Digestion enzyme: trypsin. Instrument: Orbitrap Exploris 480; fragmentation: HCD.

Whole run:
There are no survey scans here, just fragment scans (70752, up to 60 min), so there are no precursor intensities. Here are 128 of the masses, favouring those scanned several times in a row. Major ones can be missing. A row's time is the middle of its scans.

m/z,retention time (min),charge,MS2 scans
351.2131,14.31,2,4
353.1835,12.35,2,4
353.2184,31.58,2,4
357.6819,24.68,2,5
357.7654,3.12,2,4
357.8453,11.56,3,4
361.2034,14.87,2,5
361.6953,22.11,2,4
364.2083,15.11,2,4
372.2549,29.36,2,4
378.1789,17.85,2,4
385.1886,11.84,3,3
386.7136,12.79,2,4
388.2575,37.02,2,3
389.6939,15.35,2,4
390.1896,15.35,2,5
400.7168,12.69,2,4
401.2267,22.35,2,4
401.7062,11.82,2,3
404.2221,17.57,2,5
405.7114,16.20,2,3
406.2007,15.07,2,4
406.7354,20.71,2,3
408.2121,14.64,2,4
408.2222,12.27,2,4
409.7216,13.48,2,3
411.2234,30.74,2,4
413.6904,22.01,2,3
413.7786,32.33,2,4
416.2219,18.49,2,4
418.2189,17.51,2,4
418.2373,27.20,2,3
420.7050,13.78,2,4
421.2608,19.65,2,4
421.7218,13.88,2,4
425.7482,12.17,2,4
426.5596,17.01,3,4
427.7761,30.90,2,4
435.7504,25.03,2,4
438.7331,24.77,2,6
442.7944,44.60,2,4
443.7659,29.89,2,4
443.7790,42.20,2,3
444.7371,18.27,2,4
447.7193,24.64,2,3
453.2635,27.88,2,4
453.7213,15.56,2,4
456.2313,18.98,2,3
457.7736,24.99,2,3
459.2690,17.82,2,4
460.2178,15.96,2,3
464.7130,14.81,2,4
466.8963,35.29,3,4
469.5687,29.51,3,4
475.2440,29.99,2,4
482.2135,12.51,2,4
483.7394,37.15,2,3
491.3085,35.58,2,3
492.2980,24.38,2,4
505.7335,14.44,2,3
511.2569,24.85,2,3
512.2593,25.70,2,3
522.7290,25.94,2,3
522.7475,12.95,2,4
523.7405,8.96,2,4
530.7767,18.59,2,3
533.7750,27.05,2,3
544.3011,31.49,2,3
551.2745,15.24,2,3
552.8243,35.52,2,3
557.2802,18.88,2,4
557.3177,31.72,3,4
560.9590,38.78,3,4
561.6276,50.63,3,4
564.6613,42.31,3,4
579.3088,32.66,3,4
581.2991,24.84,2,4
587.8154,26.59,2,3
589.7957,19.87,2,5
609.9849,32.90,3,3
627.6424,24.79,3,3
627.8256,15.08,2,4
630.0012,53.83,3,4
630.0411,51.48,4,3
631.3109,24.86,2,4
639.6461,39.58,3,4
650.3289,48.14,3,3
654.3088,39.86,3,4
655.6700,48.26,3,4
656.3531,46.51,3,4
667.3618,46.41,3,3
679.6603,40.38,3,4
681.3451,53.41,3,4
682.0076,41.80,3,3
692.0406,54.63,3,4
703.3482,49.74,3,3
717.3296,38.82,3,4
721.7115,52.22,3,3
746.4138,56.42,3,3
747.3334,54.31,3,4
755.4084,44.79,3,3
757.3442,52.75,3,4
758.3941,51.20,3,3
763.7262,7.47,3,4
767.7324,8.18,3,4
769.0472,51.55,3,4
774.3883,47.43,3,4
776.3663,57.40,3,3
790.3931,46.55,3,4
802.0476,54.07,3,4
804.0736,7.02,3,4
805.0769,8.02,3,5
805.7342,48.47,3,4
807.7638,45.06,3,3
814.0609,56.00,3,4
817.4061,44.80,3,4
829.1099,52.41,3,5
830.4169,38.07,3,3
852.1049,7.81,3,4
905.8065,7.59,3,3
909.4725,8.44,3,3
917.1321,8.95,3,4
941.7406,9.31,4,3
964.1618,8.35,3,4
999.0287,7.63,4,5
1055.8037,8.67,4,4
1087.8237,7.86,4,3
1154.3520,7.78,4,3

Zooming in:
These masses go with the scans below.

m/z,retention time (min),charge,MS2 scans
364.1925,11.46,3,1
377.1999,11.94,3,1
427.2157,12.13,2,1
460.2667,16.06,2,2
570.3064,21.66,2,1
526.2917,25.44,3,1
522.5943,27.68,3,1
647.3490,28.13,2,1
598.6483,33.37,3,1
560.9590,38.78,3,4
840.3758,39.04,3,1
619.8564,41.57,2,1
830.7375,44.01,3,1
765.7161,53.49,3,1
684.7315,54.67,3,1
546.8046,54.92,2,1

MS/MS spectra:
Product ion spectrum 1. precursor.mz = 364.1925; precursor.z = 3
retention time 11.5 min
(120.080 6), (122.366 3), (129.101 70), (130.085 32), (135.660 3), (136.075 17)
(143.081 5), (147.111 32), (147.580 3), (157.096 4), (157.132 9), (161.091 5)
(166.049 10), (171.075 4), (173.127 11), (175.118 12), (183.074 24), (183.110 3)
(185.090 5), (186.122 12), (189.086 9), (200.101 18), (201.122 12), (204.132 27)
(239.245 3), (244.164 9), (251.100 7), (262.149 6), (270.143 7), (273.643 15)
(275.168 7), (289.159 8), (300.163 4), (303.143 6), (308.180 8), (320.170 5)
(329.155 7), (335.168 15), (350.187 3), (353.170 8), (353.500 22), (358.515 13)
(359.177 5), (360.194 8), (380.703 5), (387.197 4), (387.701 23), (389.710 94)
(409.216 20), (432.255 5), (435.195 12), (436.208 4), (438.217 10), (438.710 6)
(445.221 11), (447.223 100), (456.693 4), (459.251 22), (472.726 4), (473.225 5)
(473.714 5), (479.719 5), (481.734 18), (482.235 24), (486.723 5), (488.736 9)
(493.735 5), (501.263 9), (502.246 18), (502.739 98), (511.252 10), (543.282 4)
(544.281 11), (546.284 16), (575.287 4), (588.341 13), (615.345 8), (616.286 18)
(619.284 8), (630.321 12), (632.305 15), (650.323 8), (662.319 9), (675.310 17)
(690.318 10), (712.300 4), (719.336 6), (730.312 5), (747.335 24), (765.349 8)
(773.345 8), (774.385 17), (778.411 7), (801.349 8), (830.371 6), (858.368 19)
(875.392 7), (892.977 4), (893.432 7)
First choice: KSTVEHFSR 90%
Fragment ions: 175.118 [y1], 262.149 [y2], 409.216 [y3], 546.284 [y4], 273.643 [y4^2], 675.310 [y5], 774.385 [y6], 387.701 [y6^2], 438.217 [y7^2], 481.734 [y8^2], 329.155 [y5-H2O^2], 472.726 [y8-H2O^2], 473.225 [y8-NH3^2], 358.515 [precursor-NH3^3], 120.080 [immonium F]

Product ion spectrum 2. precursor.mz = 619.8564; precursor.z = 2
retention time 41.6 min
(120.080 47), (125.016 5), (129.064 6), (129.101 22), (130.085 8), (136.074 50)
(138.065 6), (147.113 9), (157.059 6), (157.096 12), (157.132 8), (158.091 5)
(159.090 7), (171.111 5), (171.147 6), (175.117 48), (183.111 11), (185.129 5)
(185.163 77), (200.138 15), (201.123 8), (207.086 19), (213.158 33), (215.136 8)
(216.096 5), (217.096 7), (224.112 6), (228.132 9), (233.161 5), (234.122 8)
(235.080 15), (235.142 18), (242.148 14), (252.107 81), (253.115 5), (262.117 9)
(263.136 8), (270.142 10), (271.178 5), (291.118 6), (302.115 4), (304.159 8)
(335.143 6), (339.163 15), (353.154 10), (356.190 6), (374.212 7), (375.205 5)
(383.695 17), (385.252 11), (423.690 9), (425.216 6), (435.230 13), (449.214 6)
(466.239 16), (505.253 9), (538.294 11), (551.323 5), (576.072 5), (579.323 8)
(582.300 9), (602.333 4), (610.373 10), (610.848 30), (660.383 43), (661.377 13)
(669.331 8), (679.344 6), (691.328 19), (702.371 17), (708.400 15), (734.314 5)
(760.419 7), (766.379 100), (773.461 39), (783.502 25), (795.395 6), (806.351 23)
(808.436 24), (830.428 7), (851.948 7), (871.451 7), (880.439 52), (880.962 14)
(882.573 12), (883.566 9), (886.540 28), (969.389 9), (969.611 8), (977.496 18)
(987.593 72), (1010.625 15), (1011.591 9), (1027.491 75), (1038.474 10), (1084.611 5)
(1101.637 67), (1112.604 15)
First choice: HNTLIGAMLLR 99%
Fragment ions: 175.117 [y1], 660.383 [y6], 773.461 [y7], 886.540 [y8], 987.593 [y9], 1101.637 [y10], 551.323 [y10^2], 252.107 [b2], 353.154 [b3], 466.239 [b4], 579.323 [b5], 158.091 [y1-NH3], 271.178 [y2-NH3], 1084.611 [y10-NH3], 235.080 [b2-NH3], 335.143 [b3-H2O], 449.214 [b4-NH3], 224.112 [a2], 610.848 [precursor-H2O^2], 242.148 [int IGA]
Likely interfering peptide: VIFNPSFPYR, charge 2, m/z 620.33; its peaks: 213.158 [b2], 435.230 [y3], 582.300 [y4], 669.331 [y5], 766.379 [y6], 1027.491 [y8]

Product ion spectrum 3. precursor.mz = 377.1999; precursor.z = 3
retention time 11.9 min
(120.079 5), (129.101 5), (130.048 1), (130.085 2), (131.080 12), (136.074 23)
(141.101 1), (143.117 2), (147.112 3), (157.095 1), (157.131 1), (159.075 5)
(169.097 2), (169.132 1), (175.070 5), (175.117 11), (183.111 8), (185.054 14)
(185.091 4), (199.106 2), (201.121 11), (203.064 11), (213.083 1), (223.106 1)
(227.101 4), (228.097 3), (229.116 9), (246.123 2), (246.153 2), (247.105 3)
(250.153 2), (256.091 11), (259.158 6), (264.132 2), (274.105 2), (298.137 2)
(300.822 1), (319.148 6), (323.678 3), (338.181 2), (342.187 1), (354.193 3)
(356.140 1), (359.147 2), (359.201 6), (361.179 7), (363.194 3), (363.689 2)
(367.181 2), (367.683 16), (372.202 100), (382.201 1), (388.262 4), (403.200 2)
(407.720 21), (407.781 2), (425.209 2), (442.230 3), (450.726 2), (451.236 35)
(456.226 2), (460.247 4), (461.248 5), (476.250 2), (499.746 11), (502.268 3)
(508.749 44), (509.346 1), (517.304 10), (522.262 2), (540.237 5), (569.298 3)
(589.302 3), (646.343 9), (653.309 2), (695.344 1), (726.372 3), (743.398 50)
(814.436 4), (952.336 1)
First choice: IDSAPEEK[+14.0157]AR 85%
Fragment ions: 175.117 [y1], 246.153 [y2], 388.262 [y3], 517.304 [y4], 259.158 [y4^2], 646.343 [y5], 323.678 [y5^2], 743.398 [y6], 372.202 [y6^2], 814.436 [y7], 407.720 [y7^2], 451.236 [y8^2], 508.749 [y9^2], 229.116 [b2], 250.153 [y4-H2O^2], 726.372 [y6-NH3], 363.194 [y6-H2O^2], 363.689 [y6-NH3^2], 442.230 [y8-H2O^2], 499.746 [y9-H2O^2], 298.137 [b3-H2O], 201.121 [a2], 131.080 [int SA-CO], 141.101 [int AP-CO], 159.075 [int SA], 169.097 [int AP], 175.070 [int DS-CO], 185.054 [int DS-H2O], 199.106 [int PE-CO], 203.064 [int DS], 227.101 [int PE], 356.140 [int PEE]

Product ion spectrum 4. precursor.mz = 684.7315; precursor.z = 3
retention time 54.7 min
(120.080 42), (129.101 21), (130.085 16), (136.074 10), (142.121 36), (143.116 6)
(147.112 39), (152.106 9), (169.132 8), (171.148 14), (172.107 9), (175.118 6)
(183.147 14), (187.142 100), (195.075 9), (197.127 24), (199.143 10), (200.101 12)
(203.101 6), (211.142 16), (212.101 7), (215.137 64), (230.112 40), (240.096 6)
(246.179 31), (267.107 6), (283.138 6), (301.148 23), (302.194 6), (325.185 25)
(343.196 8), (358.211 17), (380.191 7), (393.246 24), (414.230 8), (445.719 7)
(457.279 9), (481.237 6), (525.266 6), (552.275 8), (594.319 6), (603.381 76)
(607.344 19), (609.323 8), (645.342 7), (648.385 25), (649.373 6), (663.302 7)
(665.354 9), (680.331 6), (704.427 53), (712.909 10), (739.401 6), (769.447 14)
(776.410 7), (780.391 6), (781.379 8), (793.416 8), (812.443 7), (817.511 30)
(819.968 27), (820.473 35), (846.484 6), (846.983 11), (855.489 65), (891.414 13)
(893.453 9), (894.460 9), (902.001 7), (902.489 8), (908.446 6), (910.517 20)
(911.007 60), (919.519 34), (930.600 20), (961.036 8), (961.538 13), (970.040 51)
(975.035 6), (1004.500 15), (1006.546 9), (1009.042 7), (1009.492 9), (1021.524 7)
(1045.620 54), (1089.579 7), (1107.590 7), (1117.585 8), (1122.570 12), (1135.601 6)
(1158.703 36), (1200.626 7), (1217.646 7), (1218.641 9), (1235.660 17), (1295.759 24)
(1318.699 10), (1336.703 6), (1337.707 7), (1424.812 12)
First choice: ITQATLEHLDLLTPLFVK 99%
Fragment ions: 147.112 [y1], 246.179 [y2], 393.246 [y3], 197.127 [y3^2], 603.381 [y5], 302.194 [y5^2], 704.427 [y6], 817.511 [y7], 930.600 [y8], 1045.620 [y9], 1158.703 [y10], 1295.759 [y11], 648.385 [y11^2], 1424.812 [y12], 712.909 [y12^2], 769.447 [y13^2], 819.968 [y14^2], 855.489 [y15^2], 919.519 [y16^2], 970.040 [y17^2], 215.137 [b2], 343.196 [b3], 414.230 [b4], 894.460 [b8], 1122.570 [b10], 1235.660 [b11], 129.101 [y1-H2O], 130.085 [y1-NH3], 846.484 [y15-H2O^2], 910.517 [y16-H2O^2], 911.007 [y16-NH3^2], 961.036 [y17-H2O^2], 325.185 [b3-H2O], 1217.646 [b11-H2O], 609.323 [b11-H2O^2], 187.142 [a2], 172.107 [int QA-CO], 183.147 [int PL-CO], 200.101 [int QA], 211.142 [int PL], 212.101 [int TQ-H2O], 230.112 [int TQ], 267.107 [int EH], 283.138 [int TQA-H2O], 301.148 [int TQA], 358.211 [int PLF], 380.191 [int LEH], 457.279 [int PLFV], 481.237 [int TLEH], 120.080 [immonium F], 820.473 [y14^2 iso1], 846.983 [y15-H2O^2 iso1], 961.538 [y17-H2O^2 iso1], 1218.641 [b11-H2O iso1]

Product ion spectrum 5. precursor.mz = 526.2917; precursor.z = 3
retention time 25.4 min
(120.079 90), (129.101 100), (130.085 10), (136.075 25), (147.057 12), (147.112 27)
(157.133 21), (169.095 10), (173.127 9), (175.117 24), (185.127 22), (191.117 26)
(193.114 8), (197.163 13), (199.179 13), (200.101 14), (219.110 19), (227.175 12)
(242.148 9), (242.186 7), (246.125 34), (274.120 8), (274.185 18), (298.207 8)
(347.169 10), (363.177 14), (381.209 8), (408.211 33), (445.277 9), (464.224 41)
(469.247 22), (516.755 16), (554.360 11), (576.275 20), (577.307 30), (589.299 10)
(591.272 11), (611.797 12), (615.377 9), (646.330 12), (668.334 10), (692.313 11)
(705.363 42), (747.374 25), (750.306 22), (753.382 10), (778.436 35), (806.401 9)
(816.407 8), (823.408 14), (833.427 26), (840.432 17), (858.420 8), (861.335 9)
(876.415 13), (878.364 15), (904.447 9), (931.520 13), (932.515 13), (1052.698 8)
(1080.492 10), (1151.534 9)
First choice: KLIAAGFETGHAYAK 90%
Fragment ions: 147.112 [y1], 381.209 [y3], 589.299 [y5], 646.330 [y6], 747.374 [y7], 876.415 [y8], 1080.492 [y10], 1151.534 [y11], 576.275 [y11^2], 611.797 [y12^2], 668.334 [y13^2], 242.186 [b2], 554.360 [b6], 931.520 [b9], 129.101 [y1-H2O], 130.085 [y1-NH3], 858.420 [y8-H2O], 200.101 [int AAG], 347.169 [int AAGF], 120.079 [immonium F], 136.075 [immonium Y], 932.515 [b9 iso1]

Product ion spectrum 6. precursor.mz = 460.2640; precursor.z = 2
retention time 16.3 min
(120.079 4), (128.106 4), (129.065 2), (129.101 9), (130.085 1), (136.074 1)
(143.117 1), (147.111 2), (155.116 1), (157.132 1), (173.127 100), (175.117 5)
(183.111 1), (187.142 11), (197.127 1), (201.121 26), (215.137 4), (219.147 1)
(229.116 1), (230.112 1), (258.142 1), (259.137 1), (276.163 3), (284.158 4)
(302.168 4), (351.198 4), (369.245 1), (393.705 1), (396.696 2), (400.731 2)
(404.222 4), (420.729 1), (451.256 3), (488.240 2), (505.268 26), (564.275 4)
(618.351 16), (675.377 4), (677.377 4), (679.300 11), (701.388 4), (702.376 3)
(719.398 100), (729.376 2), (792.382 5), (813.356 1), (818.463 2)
First choice: TVTLTQTR 99%
Fragment ions: 175.117 [y1], 276.163 [y2], 404.222 [y3], 505.268 [y4], 618.351 [y5], 719.398 [y6], 818.463 [y7], 201.121 [b2], 302.168 [b3], 259.137 [y2-NH3], 488.240 [y4-NH3], 701.388 [y6-H2O], 702.376 [y6-NH3], 351.198 [y6-H2O^2], 400.731 [y7-H2O^2], 183.111 [b2-H2O], 284.158 [b3-H2O], 173.127 [a2], 451.256 [precursor-H2O^2], 187.142 [int TL-CO], 197.127 [int TL-H2O], 215.137 [int TL], 230.112 [int TQ]

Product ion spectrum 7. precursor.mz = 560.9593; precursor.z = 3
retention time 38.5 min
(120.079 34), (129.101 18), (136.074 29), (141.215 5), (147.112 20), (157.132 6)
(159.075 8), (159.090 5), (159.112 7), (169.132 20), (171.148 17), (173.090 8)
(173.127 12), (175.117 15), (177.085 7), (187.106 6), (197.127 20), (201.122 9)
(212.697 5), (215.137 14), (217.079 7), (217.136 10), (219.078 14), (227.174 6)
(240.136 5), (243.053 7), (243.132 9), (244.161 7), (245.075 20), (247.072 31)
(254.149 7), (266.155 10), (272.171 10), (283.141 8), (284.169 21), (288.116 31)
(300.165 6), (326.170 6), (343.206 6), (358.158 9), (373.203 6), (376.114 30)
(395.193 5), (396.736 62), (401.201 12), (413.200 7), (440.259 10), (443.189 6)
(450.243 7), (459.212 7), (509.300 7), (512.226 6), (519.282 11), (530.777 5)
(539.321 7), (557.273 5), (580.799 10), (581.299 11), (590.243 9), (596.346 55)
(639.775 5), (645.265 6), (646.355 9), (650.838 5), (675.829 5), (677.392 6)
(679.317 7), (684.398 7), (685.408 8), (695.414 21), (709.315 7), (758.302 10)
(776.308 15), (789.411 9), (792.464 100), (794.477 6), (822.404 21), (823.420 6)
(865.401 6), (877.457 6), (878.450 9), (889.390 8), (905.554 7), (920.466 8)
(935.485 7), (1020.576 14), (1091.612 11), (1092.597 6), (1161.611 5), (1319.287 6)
First choice: MDELTADLPVGVGVHK 99%
Fragment ions: 147.112 [y1], 284.169 [y2], 440.259 [y4], 539.321 [y5], 596.346 [y6], 695.414 [y7], 792.464 [y8], 396.736 [y8^2], 905.554 [y9], 1020.576 [y10], 1091.612 [y11], 247.072 [b2], 376.114 [b3], 590.243 [b5], 776.308 [b7], 889.390 [b8], 129.101 [y1-H2O], 758.302 [b7-H2O], 219.078 [a2], 254.149 [int PVG], 288.116 [int TAD], 326.170 [int DLP], 358.158 [int DEL], 401.201 [int LTAD], 509.300 [int PVGVGV]

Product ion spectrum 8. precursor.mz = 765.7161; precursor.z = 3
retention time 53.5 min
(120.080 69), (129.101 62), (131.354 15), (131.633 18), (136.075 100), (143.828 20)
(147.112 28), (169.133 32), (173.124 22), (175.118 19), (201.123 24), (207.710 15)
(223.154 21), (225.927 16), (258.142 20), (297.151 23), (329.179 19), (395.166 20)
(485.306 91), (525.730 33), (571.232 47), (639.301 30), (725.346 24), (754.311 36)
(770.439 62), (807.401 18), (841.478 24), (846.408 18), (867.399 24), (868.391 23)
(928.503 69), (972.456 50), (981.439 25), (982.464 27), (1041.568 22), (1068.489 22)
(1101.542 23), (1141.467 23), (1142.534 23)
First choice: HQEPFDINC[+57.0215]LLSAGIDPLQK 99%
Fragment ions: 147.112 [y1], 485.306 [y4], 770.439 [y7], 841.478 [y8], 928.503 [y9], 395.166 [b3], 754.311 [b6], 867.399 [b7], 981.439 [b8], 1141.467 [b9], 571.232 [b9^2], 129.101 [y1-H2O], 258.142 [y2-NH3], 201.123 [int LS], 329.179 [int LSAG], 120.080 [immonium F]

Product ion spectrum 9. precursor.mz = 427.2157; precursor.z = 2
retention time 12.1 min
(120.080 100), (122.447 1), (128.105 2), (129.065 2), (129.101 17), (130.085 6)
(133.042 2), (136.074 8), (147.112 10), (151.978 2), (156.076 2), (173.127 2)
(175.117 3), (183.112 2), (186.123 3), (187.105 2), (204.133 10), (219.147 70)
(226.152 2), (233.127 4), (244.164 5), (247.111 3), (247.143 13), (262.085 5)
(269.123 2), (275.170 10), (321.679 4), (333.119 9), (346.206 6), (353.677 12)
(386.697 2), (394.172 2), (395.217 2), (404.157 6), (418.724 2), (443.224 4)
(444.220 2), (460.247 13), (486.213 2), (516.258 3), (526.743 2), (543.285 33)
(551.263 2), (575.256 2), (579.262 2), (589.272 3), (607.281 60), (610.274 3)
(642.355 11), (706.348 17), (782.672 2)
First choice: FVM[+15.9949]NAAGK 99%
Fragment ions: 147.112 [y1], 204.133 [y2], 275.170 [y3], 346.206 [y4], 460.247 [y5], 607.281 [y6], 706.348 [y7], 353.677 [y7^2], 247.143 [b2], 394.172 [b3], 579.262 [b5], 129.101 [y1-H2O], 130.085 [y1-NH3], 186.123 [y2-H2O], 187.105 [y2-NH3], 443.224 [y5-NH3], 543.285 [y6-CH4SO], 642.355 [y7-CH4SO], 321.679 [y7-CH4SO^2], 444.220 [b4-CH4SO], 219.147 [a2], 551.263 [a5], 129.065 [int AG], 247.111 [int VM[+15.9949]], 262.085 [int M[+15.9949]N], 333.119 [int M[+15.9949]NA], 404.157 [int M[+15.9949]NAA], 120.080 [immonium F]

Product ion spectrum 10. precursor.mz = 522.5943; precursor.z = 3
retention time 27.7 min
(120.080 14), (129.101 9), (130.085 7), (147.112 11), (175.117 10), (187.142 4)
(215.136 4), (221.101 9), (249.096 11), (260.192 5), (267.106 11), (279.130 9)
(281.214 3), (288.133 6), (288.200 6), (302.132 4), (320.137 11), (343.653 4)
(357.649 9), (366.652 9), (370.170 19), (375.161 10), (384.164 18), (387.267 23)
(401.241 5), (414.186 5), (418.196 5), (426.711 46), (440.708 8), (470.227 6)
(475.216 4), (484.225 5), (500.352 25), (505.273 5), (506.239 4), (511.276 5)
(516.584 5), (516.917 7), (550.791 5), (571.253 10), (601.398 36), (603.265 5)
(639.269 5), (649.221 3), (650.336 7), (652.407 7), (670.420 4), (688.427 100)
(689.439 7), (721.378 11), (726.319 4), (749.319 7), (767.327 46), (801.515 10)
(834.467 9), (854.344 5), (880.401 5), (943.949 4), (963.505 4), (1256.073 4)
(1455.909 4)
First choice: EHAQHELAQDFLK 99%
Fragment ions: 147.112 [y1], 260.192 [y2], 721.378 [y6], 834.467 [y7], 963.505 [y8], 550.791 [y9^2], 650.336 [y11^2], 267.106 [b2], 603.265 [b5], 302.132 [b5^2], 366.652 [b6^2], 129.101 [y1-H2O], 130.085 [y1-NH3], 505.273 [y4-NH3], 249.096 [b2-H2O], 320.137 [b3-H2O], 357.649 [b6-H2O^2], 414.186 [b7-H2O^2], 571.253 [b10-H2O^2], 516.584 [precursor-H2O^3], 516.917 [precursor-NH3^3], 120.080 [immonium F]
Likely interfering peptide: HEKEDGAISTIVLR, charge 3, m/z 523.28; its peaks: 175.117 [y1], 288.200 [y2], 387.267 [y3], 500.352 [y4], 601.398 [y5], 639.269 [b5], 688.427 [y6], 767.327 [b7], 801.515 [y7], 880.401 [b8]

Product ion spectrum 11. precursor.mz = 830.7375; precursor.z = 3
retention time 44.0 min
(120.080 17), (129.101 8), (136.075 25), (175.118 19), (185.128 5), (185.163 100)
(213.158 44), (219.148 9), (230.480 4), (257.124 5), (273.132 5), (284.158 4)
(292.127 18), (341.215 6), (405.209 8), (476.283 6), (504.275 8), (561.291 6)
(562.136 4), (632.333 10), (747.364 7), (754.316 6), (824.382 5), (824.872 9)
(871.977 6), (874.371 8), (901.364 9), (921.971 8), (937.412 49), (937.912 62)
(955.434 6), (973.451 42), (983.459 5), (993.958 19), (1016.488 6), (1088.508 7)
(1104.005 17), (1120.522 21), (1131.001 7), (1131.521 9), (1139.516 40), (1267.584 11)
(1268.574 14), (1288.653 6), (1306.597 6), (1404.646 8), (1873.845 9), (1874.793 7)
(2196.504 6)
First choice: VIAGYLPENEHFFPEDQITDR 99%
Fragment ions: 175.118 [y1], 632.333 [y5], 747.364 [y6], 973.451 [y8], 1120.522 [y9], 1267.584 [y10], 1404.646 [y11], 824.382 [y13^2], 1873.845 [y15], 937.412 [y15^2], 1104.005 [y18^2], 1139.516 [y19^2], 213.158 [b2], 341.215 [b4], 504.275 [b5], 993.958 [b17^2], 955.434 [y8-H2O], 1131.001 [y19-NH3^2], 185.163 [a2], 476.283 [a5], 185.128 [int IA], 292.127 [int AGY], 405.209 [int IAGY], 754.316 [int PENEHF], 120.080 [immonium F], 136.075 [immonium Y], 937.912 [y15^2 iso1]

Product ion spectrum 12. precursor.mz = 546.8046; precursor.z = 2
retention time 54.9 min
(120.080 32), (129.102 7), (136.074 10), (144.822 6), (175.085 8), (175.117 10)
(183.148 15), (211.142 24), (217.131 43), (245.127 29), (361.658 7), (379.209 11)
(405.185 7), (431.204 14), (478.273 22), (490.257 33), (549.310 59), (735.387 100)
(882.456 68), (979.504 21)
First choice: LPFWAVFGR 99%
Fragment ions: 175.117 [y1], 379.209 [y3], 478.273 [y4], 549.310 [y5], 735.387 [y6], 882.456 [y7], 979.504 [y8], 490.257 [y8^2], 211.142 [b2], 183.148 [a2], 217.131 [int PF-CO], 245.127 [int PF], 405.185 [int FWA], 431.204 [int PFW], 120.080 [immonium F]

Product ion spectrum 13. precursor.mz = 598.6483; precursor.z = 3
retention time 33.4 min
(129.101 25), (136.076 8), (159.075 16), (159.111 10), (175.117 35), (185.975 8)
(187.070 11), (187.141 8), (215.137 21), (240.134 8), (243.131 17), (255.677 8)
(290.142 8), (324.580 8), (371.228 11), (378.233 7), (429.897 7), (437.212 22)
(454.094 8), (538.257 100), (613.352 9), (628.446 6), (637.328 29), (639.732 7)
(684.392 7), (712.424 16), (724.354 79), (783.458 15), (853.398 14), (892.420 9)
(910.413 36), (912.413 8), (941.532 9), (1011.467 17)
First choice: IEKLEVATGESVTFDR 99%
Fragment ions: 175.117 [y1], 290.142 [y2], 437.212 [y3], 538.257 [y4], 637.328 [y5], 724.354 [y6], 853.398 [y7], 910.413 [y8], 1011.467 [y9], 243.131 [b2], 371.228 [b3], 613.352 [b5], 712.424 [b6], 783.458 [b7], 941.532 [b9], 892.420 [y8-H2O], 215.137 [a2], 159.075 [int TG], 187.070 [int GE]

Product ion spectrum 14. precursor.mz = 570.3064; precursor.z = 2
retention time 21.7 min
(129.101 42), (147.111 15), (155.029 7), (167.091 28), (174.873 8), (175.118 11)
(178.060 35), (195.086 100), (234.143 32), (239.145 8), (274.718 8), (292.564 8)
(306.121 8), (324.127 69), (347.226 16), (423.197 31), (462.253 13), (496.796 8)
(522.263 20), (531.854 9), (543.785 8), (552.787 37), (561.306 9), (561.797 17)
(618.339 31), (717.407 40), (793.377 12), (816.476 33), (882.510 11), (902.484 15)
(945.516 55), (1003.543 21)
First choice: GHEVVGVDISK 99%
Fragment ions: 147.111 [y1], 234.143 [y2], 347.226 [y3], 462.253 [y4], 618.339 [y6], 717.407 [y7], 816.476 [y8], 945.516 [y9], 195.086 [b2], 324.127 [b3], 423.197 [b4], 522.263 [b5], 793.377 [b8], 129.101 [y1-H2O], 306.121 [b3-H2O], 167.091 [a2]

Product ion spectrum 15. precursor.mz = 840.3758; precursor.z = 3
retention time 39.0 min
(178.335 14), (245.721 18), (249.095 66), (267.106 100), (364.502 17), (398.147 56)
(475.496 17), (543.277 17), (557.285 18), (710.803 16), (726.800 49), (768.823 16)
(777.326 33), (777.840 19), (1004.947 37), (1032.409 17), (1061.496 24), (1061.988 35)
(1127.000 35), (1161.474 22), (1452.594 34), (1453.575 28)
First choice: EHMINLLDTPGHEDFSEDTYR 90%
Fragment ions: 1032.409 [y8], 1161.474 [y9], 1452.594 [y12], 726.800 [y12^2], 777.326 [y13^2], 1004.947 [y17^2], 1061.496 [y18^2], 1127.000 [y19^2], 267.106 [b2], 398.147 [b3], 768.823 [y13-NH3^2], 249.095 [b2-H2O], 1061.988 [y18^2 iso1]

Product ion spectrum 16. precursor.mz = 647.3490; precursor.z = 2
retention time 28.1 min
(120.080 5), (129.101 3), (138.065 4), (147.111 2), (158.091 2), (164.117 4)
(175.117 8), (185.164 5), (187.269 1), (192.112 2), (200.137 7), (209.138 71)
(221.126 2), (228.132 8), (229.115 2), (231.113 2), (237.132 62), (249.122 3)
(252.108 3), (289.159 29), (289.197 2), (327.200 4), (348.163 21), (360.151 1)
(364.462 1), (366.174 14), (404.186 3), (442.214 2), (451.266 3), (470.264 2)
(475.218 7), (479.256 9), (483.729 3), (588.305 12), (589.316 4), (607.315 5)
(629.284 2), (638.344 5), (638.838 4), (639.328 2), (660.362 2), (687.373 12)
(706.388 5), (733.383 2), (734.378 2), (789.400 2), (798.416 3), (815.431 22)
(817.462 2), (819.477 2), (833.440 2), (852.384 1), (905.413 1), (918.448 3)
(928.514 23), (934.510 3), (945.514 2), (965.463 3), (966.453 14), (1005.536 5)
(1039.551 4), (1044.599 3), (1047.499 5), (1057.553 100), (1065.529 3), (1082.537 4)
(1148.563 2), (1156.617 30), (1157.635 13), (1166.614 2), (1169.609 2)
First choice: HVEIQVLADGGR 99%
Fragment ions: 175.117 [y1], 289.159 [y3], 404.186 [y4], 475.218 [y5], 588.305 [y6], 687.373 [y7], 815.431 [y8], 928.514 [y9], 1057.553 [y10], 1156.617 [y11], 237.132 [b2], 366.174 [b3], 479.256 [b4], 607.315 [b5], 706.388 [b6], 1005.536 [b9], 158.091 [y1-NH3], 1039.551 [y10-H2O], 348.163 [b3-H2O], 209.138 [a2], 451.266 [a4], 638.344 [precursor-H2O^2], 200.137 [int QV-CO], 228.132 [int QV], 229.115 [int VE]

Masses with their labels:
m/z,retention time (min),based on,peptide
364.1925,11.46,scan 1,KSTVEHFSR
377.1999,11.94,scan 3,IDSAPEEK[+14.0157]AR
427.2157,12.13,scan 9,FVM[+15.9949]NAAGK
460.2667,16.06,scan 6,TVTLTQTR
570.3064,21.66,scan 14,GHEVVGVDISK
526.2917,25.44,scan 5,KLIAAGFETGHAYAK
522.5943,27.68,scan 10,EHAQHELAQDFLK
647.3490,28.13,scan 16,HVEIQVLADGGR
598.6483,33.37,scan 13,IEKLEVATGESVTFDR
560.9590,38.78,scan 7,MDELTADLPVGVGVHK
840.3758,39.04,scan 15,EHMINLLDTPGHEDFSEDTYR
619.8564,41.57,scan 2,HNTLIGAMLLR
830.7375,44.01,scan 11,VIAGYLPENEHFFPEDQITDR
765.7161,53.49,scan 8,HQEPFDINC[+57.0215]LLSAGIDPLQK
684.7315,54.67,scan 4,ITQATLEHLDLLTPLFVK
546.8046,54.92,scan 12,LPFWAVFGR